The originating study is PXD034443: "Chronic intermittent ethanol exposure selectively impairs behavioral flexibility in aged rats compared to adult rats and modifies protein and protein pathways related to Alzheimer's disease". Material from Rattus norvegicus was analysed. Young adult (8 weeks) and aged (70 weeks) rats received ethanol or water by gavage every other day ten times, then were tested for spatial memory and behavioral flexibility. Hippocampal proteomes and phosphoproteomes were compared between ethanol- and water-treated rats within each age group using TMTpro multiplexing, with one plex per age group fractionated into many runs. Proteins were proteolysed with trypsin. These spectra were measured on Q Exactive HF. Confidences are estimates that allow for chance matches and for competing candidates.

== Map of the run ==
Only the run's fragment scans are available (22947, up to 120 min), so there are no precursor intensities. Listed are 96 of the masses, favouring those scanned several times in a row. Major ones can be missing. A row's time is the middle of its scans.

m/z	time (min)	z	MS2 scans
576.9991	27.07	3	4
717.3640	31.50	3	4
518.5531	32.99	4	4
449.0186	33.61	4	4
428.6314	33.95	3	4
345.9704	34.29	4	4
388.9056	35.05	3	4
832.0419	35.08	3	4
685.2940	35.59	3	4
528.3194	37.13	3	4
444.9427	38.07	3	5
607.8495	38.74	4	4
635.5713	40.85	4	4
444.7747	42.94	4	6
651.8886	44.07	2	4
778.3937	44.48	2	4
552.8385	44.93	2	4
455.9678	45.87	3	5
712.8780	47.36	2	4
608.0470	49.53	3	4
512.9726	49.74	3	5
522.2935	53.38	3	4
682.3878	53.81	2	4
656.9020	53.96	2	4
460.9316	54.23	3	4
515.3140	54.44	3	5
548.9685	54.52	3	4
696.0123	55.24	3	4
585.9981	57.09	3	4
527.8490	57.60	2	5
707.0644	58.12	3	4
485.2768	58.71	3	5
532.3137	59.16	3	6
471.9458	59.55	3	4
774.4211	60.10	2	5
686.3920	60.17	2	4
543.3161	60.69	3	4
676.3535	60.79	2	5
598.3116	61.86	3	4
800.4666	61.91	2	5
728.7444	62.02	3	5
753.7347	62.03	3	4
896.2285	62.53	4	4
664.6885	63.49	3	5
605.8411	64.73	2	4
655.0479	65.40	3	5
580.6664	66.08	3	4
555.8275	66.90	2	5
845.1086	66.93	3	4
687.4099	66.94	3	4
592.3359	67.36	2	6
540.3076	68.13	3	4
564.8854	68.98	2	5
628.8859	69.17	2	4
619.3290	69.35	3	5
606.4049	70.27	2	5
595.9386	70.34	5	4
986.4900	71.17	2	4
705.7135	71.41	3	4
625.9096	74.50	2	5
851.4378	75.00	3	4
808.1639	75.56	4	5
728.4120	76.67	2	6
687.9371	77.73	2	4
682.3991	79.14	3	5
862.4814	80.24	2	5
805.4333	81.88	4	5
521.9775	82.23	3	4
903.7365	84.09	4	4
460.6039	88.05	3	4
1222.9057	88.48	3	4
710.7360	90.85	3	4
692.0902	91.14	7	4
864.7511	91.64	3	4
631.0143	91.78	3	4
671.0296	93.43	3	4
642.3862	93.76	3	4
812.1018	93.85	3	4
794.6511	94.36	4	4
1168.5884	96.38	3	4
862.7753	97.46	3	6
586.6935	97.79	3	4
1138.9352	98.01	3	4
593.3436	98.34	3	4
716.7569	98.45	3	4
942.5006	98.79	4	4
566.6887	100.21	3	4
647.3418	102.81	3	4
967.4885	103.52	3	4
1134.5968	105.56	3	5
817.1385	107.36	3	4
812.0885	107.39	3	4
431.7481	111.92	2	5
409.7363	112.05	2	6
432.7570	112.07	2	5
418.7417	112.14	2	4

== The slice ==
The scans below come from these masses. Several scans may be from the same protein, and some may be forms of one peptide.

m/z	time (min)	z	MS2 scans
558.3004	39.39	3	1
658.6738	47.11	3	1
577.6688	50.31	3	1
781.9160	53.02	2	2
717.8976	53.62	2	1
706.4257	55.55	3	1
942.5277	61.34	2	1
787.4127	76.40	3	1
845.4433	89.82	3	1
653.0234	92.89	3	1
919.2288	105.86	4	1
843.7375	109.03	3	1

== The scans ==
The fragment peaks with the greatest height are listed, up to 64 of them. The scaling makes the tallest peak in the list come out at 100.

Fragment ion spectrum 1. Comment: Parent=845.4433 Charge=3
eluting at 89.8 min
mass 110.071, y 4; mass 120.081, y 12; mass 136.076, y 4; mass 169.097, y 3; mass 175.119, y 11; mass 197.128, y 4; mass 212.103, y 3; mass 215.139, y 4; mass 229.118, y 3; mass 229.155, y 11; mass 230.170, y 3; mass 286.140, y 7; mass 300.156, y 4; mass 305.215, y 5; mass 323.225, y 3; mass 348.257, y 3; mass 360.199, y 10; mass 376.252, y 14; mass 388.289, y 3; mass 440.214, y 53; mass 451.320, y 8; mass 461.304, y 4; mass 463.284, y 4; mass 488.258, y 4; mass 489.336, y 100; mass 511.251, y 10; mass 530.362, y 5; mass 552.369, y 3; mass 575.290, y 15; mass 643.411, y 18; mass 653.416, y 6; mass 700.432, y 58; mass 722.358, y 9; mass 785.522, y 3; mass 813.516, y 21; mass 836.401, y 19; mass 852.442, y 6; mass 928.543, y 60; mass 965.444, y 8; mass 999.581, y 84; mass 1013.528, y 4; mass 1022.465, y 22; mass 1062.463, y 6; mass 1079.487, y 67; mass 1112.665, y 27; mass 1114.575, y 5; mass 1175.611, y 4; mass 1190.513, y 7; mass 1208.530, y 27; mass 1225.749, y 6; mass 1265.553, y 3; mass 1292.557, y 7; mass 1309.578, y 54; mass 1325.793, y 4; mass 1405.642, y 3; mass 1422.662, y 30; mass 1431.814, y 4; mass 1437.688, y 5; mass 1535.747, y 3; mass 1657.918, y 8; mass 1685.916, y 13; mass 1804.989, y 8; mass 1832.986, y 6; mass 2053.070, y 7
Peptide call: [+304.2071]-ALPGGLDAIITEGGENFSQGQR, very high
Explained peaks: [(175.12, "y1"), (360.20, "y3"), (488.26, "y4"), (575.29, "y5"), (722.36, "y6"), (836.40, "y7"), (965.44, "y8"), (1022.47, "y9"), (1079.49, "y10"), (1208.53, "y11"), (1309.58, "y12"), (1422.66, "y13"), (1535.75, "y14"), (376.25, "b1"), (489.34, "b2"), (643.41, "b4"), (700.43, "b5"), (813.52, "b6"), (928.54, "b7"), (999.58, "b8"), (1112.67, "b9"), (1225.75, "b10"), (1062.46, "y10-NH3"), (1190.51, "y11-H2O"), (1292.56, "y12-NH3"), (1405.64, "y13-NH3"), (348.26, "a1"), (785.52, "a6"), (197.13, "internal IT-H2O"), (212.10, "internal PGG"), (215.14, "internal IT"), (229.12, "internal LD"), (286.14, "internal GLD"), (300.16, "internal LDA"), (440.21, "internal PGGLD"), (511.25, "internal PGGLDA"), (120.08, "F immonium"), (305.22, "tag ion")]

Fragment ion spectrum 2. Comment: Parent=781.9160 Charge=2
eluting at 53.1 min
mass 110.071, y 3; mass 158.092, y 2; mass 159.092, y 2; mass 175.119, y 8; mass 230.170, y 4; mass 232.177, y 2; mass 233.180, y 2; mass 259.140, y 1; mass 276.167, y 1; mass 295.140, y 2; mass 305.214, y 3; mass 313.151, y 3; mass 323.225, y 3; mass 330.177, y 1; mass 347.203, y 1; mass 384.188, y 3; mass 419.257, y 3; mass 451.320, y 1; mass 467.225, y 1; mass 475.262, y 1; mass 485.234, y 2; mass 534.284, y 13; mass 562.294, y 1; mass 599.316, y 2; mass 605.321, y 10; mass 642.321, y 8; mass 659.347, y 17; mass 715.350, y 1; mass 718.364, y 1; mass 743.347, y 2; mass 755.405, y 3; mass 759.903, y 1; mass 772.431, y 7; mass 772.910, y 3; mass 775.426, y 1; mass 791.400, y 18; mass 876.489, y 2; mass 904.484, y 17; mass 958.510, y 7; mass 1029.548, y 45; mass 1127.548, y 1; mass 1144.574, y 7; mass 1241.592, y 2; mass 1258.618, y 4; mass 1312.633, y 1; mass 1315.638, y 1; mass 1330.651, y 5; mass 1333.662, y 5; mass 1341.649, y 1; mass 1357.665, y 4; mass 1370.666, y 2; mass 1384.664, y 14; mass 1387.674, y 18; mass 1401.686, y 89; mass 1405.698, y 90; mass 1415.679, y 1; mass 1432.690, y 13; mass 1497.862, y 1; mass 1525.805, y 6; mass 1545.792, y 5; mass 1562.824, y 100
Peptide call: [+304.2071]-NDAWLPSQATR, very high
Explained peaks: [(175.12, "y1"), (276.17, "y2"), (347.20, "y3"), (475.26, "y4"), (562.29, "y5"), (659.35, "y6"), (330.18, "y6^2"), (772.43, "y7"), (958.51, "y8"), (1029.55, "y9"), (1144.57, "y10"), (419.26, "b1"), (534.28, "b2"), (605.32, "b3"), (791.40, "b4"), (904.48, "b5"), (158.09, "y1-NH3"), (259.14, "y2-NH3"), (642.32, "y6-NH3"), (755.41, "y7-NH3"), (1127.55, "y10-NH3"), (876.49, "a5"), (772.91, "precursor-H2O^2"), (1562.82, "precursor"), (295.14, "internal PSQ-H2O"), (313.15, "internal PSQ"), (384.19, "internal PSQA"), (485.23, "internal PSQAT"), (159.09, "W immonium"), (305.21, "tag ion")]

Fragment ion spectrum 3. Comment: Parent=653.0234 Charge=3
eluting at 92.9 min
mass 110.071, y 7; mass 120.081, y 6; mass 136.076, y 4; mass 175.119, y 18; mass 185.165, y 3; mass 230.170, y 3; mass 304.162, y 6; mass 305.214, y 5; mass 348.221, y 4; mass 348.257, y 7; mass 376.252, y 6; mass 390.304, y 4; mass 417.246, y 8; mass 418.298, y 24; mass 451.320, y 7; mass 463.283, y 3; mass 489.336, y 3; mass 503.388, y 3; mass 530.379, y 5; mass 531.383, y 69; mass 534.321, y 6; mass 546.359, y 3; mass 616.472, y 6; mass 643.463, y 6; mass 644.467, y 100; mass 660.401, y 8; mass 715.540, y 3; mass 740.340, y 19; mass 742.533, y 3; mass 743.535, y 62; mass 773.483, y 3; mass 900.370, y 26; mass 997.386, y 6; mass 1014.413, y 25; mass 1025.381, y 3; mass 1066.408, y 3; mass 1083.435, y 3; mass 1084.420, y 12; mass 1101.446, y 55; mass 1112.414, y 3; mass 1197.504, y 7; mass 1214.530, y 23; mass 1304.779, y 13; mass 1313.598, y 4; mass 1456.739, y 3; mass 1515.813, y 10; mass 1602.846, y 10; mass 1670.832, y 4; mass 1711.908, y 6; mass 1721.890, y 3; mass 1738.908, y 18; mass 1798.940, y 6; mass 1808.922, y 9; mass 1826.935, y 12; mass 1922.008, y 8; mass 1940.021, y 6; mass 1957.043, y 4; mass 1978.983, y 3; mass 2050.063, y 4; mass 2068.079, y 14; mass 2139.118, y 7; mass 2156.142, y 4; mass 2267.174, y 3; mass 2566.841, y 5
Peptide call: [+304.2071]-LLIVLSNC[+57.0215]C[+57.0215]YLER, very high
Explained peaks: [(175.12, "y1"), (304.16, "y2"), (417.25, "y3"), (740.34, "y5"), (900.37, "y6"), (1014.41, "y7"), (1101.45, "y8"), (1214.53, "y9"), (1313.60, "y10"), (418.30, "b1"), (531.38, "b2"), (644.47, "b3"), (743.54, "b4"), (997.39, "y7-NH3"), (1083.44, "y8-H2O"), (1084.42, "y8-NH3"), (1197.50, "y9-NH3"), (390.30, "a1"), (503.39, "a2"), (616.47, "a3"), (715.54, "a4"), (136.08, "Y immonium"), (305.21, "tag ion")]

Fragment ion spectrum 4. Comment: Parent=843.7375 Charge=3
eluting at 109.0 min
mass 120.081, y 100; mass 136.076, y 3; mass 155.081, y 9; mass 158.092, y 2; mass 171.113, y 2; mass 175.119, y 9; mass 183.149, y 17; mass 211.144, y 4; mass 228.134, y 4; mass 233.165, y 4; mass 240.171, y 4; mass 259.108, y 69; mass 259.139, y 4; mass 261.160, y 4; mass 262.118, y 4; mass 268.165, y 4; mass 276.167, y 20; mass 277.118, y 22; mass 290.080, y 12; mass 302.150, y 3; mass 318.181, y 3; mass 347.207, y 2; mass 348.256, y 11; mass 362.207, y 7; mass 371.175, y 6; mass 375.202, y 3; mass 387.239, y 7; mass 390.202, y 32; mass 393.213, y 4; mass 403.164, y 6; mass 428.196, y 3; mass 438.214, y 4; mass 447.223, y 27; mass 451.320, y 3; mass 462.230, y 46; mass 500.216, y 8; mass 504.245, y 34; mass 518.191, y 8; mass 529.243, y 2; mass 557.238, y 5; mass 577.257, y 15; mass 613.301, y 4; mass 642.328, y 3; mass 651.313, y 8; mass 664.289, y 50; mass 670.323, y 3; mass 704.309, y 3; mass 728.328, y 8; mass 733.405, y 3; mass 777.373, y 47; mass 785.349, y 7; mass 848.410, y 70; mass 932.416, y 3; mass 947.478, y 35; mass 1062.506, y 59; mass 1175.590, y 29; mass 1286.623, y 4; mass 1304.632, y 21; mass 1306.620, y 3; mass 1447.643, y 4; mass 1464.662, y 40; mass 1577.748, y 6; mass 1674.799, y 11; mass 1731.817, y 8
Peptide call: [+42.0106]-SFLGGFFGPIC[+57.0215]EIDVALSDGETR, very high
Explained peaks: [(175.12, "y1"), (276.17, "y2"), (462.23, "y4"), (577.26, "y5"), (664.29, "y6"), (777.37, "y7"), (848.41, "y8"), (947.48, "y9"), (1062.51, "y10"), (1175.59, "y11"), (1304.63, "y12"), (1464.66, "y13"), (1577.75, "y14"), (1674.80, "y15"), (1731.82, "y16"), (277.12, "b2"), (390.20, "b3"), (447.22, "b4"), (504.25, "b5"), (651.31, "b6"), (158.09, "y1-NH3"), (259.14, "y2-NH3"), (1286.62, "y12-H2O"), (1447.64, "y13-NH3"), (259.11, "b2-H2O"), (362.21, "a3"), (155.08, "internal GP"), (171.11, "internal LG"), (183.15, "internal PI-CO"), (211.14, "internal PI"), (228.13, "internal LGG"), (233.17, "internal FL-CO"), (261.16, "internal FL"), (262.12, "internal GGF"), (268.17, "internal GPI"), (290.08, "internal C[+57.0215]E"), (302.15, "internal FGP"), (318.18, "internal FLG"), (371.18, "internal PIC[+57.0215]"), (375.20, "internal FLGG"), (403.16, "internal IC[+57.0215]E"), (428.20, "internal GPIC[+57.0215]"), (500.22, "internal PIC[+57.0215]E"), (518.19, "internal C[+57.0215]EID"), (613.30, "internal PIC[+57.0215]EI"), (728.33, "internal PIC[+57.0215]EID"), (120.08, "F immonium")]

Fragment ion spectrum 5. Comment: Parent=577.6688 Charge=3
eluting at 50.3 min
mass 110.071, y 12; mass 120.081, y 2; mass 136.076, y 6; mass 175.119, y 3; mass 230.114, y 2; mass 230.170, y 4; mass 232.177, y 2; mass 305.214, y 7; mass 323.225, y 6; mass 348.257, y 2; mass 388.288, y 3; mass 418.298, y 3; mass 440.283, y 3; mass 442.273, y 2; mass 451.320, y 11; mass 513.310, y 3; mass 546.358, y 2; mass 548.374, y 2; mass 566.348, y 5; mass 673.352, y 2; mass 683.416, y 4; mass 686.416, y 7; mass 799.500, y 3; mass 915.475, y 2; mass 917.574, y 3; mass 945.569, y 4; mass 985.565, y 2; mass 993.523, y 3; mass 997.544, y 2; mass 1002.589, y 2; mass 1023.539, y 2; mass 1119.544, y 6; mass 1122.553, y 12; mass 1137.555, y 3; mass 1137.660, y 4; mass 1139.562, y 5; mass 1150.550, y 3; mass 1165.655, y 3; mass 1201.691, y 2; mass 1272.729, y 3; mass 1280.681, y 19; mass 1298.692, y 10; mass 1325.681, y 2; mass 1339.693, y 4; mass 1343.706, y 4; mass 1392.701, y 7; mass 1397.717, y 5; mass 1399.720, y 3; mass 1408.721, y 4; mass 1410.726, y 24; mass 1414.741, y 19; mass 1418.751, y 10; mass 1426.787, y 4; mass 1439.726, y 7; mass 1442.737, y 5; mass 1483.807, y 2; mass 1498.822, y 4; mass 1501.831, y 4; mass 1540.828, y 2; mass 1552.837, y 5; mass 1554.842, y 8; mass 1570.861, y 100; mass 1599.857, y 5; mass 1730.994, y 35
Peptide call: [+304.2071]-LRELEGYDK[+304.2071], high
Explained peaks: [(451.32, "y1"), (566.35, "y2"), (915.48, "y5"), (418.30, "b1"), (945.57, "b5"), (1002.59, "b6"), (1165.66, "b7"), (1280.68, "b8"), (686.42, "b3-NH3"), (799.50, "b4-NH3"), (985.57, "b6-NH3"), (917.57, "a5"), (1137.66, "a7"), (1730.99, "precursor"), (136.08, "Y immonium"), (305.21, "tag ion")]

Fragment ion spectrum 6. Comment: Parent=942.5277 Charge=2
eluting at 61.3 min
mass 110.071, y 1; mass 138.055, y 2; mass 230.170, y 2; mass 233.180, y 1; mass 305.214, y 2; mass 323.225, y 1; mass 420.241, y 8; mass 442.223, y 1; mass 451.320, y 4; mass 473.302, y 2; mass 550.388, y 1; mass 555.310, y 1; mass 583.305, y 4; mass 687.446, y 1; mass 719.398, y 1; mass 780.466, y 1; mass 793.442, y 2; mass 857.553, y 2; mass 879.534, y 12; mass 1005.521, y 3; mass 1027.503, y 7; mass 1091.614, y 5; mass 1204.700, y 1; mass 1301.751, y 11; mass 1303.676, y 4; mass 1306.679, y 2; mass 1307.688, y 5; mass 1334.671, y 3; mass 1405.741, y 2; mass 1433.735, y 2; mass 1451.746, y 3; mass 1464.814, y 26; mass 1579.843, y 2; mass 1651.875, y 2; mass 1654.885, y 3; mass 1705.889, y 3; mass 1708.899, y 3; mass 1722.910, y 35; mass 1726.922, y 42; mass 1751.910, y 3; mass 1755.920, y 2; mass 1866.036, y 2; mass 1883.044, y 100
Peptide call: [+304.2071]-DYPLPDVAHVK[+304.2071], carrying a sodium ion in place of a proton (+21.982 Da) at an undetermined site, high
Explained peaks: [(451.32, "y1"), (550.39, "y2"), (687.45, "y3"), (857.55, "y5"), (1091.61, "y7"), (1204.70, "y8"), (1301.75, "y9"), (1464.81, "y10"), (420.24, "b1"), (583.31, "b2"), (793.44, "b4"), (1027.50, "b6"), (1334.67, "b9"), (1433.74, "b10"), (555.31, "a2"), (1306.68, "a9"), (1405.74, "a10"), (110.07, "H immonium"), (305.21, "tag ion")]

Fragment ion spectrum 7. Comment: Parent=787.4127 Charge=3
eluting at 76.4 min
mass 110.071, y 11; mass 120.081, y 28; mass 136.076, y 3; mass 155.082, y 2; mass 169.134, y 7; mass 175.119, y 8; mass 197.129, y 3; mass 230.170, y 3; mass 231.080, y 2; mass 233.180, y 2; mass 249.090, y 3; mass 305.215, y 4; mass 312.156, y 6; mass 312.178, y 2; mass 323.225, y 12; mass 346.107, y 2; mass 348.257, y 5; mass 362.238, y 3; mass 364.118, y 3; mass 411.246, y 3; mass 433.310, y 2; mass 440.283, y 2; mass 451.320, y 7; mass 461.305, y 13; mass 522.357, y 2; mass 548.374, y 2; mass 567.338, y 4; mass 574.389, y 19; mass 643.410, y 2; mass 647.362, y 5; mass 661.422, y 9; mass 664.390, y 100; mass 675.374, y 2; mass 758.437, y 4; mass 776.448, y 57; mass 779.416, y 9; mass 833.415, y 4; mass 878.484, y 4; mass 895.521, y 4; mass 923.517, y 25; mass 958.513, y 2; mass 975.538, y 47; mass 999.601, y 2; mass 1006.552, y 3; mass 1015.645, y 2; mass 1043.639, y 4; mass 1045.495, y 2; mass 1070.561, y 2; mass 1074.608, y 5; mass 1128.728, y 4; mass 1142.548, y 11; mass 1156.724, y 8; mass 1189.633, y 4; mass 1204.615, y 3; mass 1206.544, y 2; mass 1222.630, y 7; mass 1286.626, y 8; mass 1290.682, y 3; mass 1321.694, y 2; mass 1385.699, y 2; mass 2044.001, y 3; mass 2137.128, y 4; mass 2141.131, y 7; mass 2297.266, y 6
Peptide call: [+304.2071]-GVLSDFM[+15.9949]TDVPVDPGVVHR, very high
Explained peaks: [(175.12, "y1"), (312.18, "y2"), (411.25, "y3"), (567.34, "y5"), (664.39, "y6"), (779.42, "y7"), (878.48, "y8"), (975.54, "y9"), (1074.61, "y10"), (1189.63, "y11"), (1290.68, "y12"), (362.24, "b1"), (461.31, "b2"), (574.39, "b3"), (661.42, "b4"), (776.45, "b5"), (923.52, "b6"), (1070.56, "b7"), (1286.63, "b9"), (1385.70, "b10"), (647.36, "y6-NH3"), (958.51, "y9-NH3"), (643.41, "b4-H2O"), (758.44, "b5-H2O"), (1006.55, "b7-CH4SO"), (1222.63, "b9-CH4SO"), (1321.69, "b10-CH4SO"), (433.31, "a2"), (895.52, "a6"), (155.08, "internal PG"), (169.13, "internal VP-CO"), (197.13, "internal VP"), (231.08, "internal M[+15.9949]T-H2O"), (249.09, "internal M[+15.9949]T"), (312.16, "internal DVP"), (346.11, "internal M[+15.9949]TD-H2O"), (364.12, "internal M[+15.9949]TD"), (110.07, "H immonium"), (120.08, "F immonium"), (305.22, "tag ion")]

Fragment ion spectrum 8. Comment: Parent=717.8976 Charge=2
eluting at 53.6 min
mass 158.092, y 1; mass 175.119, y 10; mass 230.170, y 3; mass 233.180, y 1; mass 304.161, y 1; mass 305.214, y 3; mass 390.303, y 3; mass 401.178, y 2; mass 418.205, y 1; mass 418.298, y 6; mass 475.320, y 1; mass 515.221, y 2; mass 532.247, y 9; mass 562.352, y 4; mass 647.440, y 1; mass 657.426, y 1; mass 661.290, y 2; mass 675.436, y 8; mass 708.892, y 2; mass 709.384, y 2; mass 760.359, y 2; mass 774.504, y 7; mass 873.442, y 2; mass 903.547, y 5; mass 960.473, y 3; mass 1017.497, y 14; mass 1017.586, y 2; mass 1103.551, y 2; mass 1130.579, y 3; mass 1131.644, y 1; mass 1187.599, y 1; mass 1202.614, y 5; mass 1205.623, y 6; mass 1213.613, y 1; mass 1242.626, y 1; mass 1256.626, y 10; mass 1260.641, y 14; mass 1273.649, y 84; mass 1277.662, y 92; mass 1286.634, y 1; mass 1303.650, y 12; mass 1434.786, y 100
Peptide call: [+304.2071]-LGSLVENNER, very high
Explained peaks: [(175.12, "y1"), (304.16, "y2"), (418.21, "y3"), (532.25, "y4"), (661.29, "y5"), (760.36, "y6"), (873.44, "y7"), (960.47, "y8"), (1017.50, "y9"), (418.30, "b1"), (475.32, "b2"), (562.35, "b3"), (675.44, "b4"), (774.50, "b5"), (903.55, "b6"), (1017.59, "b7"), (158.09, "y1-NH3"), (401.18, "y3-NH3"), (515.22, "y4-NH3"), (657.43, "b4-H2O"), (390.30, "a1"), (647.44, "a4"), (708.89, "precursor-H2O^2"), (709.38, "precursor-NH3^2"), (1434.79, "precursor"), (305.21, "tag ion")]

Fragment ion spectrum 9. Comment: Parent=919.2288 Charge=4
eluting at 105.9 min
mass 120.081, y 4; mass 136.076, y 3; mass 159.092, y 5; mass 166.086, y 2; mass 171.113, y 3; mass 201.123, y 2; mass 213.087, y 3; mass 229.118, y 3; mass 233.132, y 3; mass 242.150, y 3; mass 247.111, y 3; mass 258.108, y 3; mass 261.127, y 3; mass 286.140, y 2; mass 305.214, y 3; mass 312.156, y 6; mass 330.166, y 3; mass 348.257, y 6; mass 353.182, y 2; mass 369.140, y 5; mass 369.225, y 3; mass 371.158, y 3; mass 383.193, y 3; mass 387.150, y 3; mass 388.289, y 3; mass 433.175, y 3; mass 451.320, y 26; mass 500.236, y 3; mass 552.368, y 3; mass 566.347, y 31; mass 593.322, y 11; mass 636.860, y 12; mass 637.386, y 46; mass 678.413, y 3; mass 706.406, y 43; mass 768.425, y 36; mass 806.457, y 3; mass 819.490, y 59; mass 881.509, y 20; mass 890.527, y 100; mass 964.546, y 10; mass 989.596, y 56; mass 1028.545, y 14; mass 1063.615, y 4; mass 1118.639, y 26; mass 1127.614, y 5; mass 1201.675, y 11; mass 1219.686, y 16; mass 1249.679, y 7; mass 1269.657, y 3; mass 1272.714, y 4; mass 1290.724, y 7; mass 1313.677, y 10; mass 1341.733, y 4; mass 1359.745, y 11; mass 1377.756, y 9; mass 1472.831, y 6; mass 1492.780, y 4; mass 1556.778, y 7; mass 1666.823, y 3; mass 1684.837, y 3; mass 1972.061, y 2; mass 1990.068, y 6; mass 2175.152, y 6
Peptide call: [+304.2071]-SSNLLAVETASLEEQLQGWGEVM[+15.9949]LMADK[+304.2071], very high
Explained peaks: [(451.32, "y1"), (566.35, "y2"), (637.39, "y3"), (768.43, "y4"), (881.51, "y5"), (1028.55, "y6"), (1127.61, "y7"), (1313.68, "y9"), (1556.78, "y11"), (1684.84, "y12"), (593.32, "b3"), (706.41, "b4"), (819.49, "b5"), (890.53, "b6"), (989.60, "b7"), (1118.64, "b8"), (1219.69, "b9"), (1290.72, "b10"), (1377.76, "b11"), (1990.07, "b16"), (2175.15, "b18"), (964.55, "y6-CH4SO"), (1063.62, "y7-CH4SO"), (1249.68, "y9-CH4SO"), (1492.78, "y11-CH4SO"), (1666.82, "y12-H2O"), (1201.68, "b9-H2O"), (1272.71, "b10-H2O"), (1359.75, "b11-H2O"), (1472.83, "b12-H2O"), (1972.06, "b16-H2O"), (678.41, "a4"), (171.11, "internal AV"), (201.12, "internal SL"), (229.12, "internal VE"), (233.13, "internal M[+15.9949]L-CO"), (242.15, "internal QL"), (247.11, "internal VM[+15.9949]"), (258.11, "internal EQ"), (261.13, "internal M[+15.9949]L"), (286.14, "internal GEV"), (312.16, "internal VET-H2O"), (330.17, "internal VET"), (369.14, "internal EEQ-H2O"), (387.15, "internal EEQ"), (433.18, "internal GEVM[+15.9949]"), (500.24, "internal LEEQ"), (159.09, "W immonium"), (305.21, "tag ion")]

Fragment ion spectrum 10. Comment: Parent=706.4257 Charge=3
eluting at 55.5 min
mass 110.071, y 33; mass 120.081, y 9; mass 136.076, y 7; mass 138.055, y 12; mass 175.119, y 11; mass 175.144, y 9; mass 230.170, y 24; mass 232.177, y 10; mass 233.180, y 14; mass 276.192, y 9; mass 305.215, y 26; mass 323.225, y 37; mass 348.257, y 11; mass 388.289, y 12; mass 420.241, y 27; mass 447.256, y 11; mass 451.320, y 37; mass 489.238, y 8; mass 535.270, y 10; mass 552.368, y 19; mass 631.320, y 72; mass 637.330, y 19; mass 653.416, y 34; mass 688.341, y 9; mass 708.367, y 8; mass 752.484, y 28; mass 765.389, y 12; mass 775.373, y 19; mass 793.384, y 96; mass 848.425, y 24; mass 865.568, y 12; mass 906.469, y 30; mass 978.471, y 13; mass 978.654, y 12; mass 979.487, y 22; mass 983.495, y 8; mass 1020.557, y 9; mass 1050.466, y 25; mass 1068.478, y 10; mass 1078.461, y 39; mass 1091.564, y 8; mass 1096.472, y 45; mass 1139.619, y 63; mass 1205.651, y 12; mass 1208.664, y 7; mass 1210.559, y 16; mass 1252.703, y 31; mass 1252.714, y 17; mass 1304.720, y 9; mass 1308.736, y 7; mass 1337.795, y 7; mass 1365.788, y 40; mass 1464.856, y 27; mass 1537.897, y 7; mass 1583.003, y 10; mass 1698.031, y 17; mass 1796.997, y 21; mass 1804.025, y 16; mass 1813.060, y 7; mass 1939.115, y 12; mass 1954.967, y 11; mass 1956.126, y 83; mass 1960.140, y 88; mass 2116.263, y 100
Peptide call: [+304.2071]-N[+0.9840]DK[+304.2071]GDIIVTTK[+304.2071], very high
Explained peaks: [(451.32, "y1"), (552.37, "y2"), (653.42, "y3"), (752.48, "y4"), (865.57, "y5"), (978.65, "y6"), (1583.00, "y9"), (1698.03, "y10"), (420.24, "b1"), (535.27, "b2"), (1139.62, "b5"), (1252.70, "b6"), (1365.79, "b7"), (1464.86, "b8"), (1337.80, "a7"), (305.22, "tag ion")]

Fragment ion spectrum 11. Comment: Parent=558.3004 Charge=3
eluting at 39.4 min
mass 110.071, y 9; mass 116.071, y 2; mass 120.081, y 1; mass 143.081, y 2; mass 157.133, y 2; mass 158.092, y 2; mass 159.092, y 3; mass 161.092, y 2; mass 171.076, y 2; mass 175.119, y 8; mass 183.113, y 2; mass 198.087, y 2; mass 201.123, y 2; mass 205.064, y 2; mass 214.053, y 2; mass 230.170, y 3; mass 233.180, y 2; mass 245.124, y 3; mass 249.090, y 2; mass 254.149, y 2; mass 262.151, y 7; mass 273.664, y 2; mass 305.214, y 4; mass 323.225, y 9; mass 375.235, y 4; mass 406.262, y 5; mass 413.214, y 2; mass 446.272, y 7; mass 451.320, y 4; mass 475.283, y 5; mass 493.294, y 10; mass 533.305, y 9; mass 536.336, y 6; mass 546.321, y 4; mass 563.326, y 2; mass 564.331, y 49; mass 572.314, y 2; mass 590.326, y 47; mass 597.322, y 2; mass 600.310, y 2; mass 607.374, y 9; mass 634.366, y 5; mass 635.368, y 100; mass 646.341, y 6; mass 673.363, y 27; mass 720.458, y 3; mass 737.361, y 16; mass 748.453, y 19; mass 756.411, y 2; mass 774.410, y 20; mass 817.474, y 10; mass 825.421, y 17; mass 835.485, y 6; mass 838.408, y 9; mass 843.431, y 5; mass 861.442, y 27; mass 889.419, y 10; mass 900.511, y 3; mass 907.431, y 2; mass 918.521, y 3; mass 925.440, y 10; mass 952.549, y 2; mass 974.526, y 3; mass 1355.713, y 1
Peptide call: [+304.2071]-TSAALSTM[+15.9949]GSAISR, very high
Explained peaks: [(175.12, "y1"), (262.15, "y2"), (375.24, "y3"), (446.27, "y4"), (533.31, "y5"), (590.33, "y6"), (737.36, "y7"), (838.41, "y8"), (925.44, "y9"), (406.26, "b1"), (493.29, "b2"), (564.33, "b3"), (635.37, "b4"), (748.45, "b5"), (835.49, "b6"), (158.09, "y1-NH3"), (245.12, "y2-NH3"), (572.31, "y6-H2O"), (673.36, "y7-CH4SO"), (774.41, "y8-CH4SO"), (861.44, "y9-CH4SO"), (907.43, "y9-H2O"), (974.53, "y10-CH4SO"), (475.28, "b2-H2O"), (546.32, "b3-H2O"), (817.47, "b6-H2O"), (918.52, "b7-H2O"), (536.34, "a3"), (607.37, "a4"), (720.46, "a5"), (143.08, "internal AA"), (183.11, "internal LS-H2O"), (201.12, "internal LS"), (205.06, "internal M[+15.9949]G"), (249.09, "internal TM[+15.9949]"), (305.21, "tag ion")]

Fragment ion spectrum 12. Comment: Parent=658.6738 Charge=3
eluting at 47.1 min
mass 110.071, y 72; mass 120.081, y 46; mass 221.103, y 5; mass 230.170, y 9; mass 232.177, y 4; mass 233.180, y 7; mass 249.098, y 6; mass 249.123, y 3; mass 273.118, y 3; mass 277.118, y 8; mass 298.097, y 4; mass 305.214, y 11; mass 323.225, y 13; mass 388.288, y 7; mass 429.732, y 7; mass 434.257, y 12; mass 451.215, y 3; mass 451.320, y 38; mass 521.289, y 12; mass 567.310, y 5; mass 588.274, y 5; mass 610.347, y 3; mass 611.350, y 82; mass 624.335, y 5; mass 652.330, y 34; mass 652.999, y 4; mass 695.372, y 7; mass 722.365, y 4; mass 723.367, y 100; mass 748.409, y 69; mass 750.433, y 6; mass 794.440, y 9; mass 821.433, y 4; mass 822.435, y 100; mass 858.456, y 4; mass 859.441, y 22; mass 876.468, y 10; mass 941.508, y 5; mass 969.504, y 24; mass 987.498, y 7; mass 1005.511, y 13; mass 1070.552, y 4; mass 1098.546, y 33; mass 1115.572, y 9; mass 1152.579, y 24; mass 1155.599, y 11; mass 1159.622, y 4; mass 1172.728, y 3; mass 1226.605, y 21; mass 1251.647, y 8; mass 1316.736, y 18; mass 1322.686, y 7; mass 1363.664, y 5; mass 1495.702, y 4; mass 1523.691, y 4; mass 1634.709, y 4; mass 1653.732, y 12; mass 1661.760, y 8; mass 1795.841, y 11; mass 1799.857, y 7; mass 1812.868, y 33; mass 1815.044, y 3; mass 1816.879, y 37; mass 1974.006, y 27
Peptide call: [+304.2071]-ESMAVFEQHC[+57.0215]K[+304.2071], very high
Explained peaks: [(451.32, "y1"), (611.35, "y2"), (748.41, "y3"), (876.47, "y4"), (1005.51, "y5"), (1152.58, "y6"), (1251.65, "y7"), (1322.69, "y8"), (434.26, "b1"), (521.29, "b2"), (652.33, "b3"), (723.37, "b4"), (822.44, "b5"), (969.50, "b6"), (1098.55, "b7"), (1226.61, "b8"), (1363.66, "b9"), (1523.69, "b10"), (858.46, "y4-H2O"), (859.44, "y4-NH3"), (987.50, "y5-H2O"), (624.34, "a3"), (695.37, "a4"), (794.44, "a5"), (941.51, "a6"), (1070.55, "a7"), (1495.70, "a10"), (653.00, "precursor-NH3^3"), (1974.01, "precursor"), (249.12, "internal FE-CO"), (277.12, "internal FE"), (298.10, "internal HC[+57.0215]"), (110.07, "H immonium"), (120.08, "F immonium"), (305.21, "tag ion")]

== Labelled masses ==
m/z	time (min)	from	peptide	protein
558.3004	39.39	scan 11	[+304.2071]-TSAALSTM[+15.9949]GSAISR	Tpd52l2
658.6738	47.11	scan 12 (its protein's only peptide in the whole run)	[+304.2071]-ESMAVFEQHC[+57.0215]K[+304.2071]	Map3k7 (rests on one peptide)
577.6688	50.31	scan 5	[+304.2071]-LRELEGYDK[+304.2071]	Lrrc57
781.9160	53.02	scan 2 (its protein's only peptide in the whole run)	[+304.2071]-NDAWLPSQATR	Trappc12 (rests on one peptide)
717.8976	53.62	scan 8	[+304.2071]-LGSLVENNER	Eif3c
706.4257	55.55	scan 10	[+304.2071]-N[+0.9840]DK[+304.2071]GDIIVTTK[+304.2071]	Exoc2
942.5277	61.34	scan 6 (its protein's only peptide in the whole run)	[+304.2071]-DYPLPDVAHVK[+304.2071] plus a sodium ion in place of a proton (+21.982 Da), site not determined	Cox4i1 (rests on one peptide)
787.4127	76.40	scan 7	[+304.2071]-GVLSDFM[+15.9949]TDVPVDPGVVHR	Tpd52l2
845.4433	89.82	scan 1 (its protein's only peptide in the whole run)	[+304.2071]-ALPGGLDAIITEGGENFSQGQR	Abcc8 (rests on one peptide)
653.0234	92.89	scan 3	[+304.2071]-LLIVLSNC[+57.0215]C[+57.0215]YLER	Exoc2
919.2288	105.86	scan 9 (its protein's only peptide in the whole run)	[+304.2071]-SSNLLAVETASLEEQLQGWGEVM[+15.9949]LMADK[+304.2071]	Arl6ip1 (rests on one peptide)
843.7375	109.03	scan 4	[+42.0106]-SFLGGFFGPIC[+57.0215]EIDVALSDGETR	Vps26a

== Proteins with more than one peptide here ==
- Scans 3 and 10: 2 peptides of Exocyst complex component 2 (Exoc2, O54921). These scans cover residues 69-79 and 711-723 of its 924 residues.
- Scans 7 and 11: 2 peptides of Tumor protein D54 (Tpd52l2, Q6PCT3). These scans cover residues 16-34 and 140-153 of its 220 residues.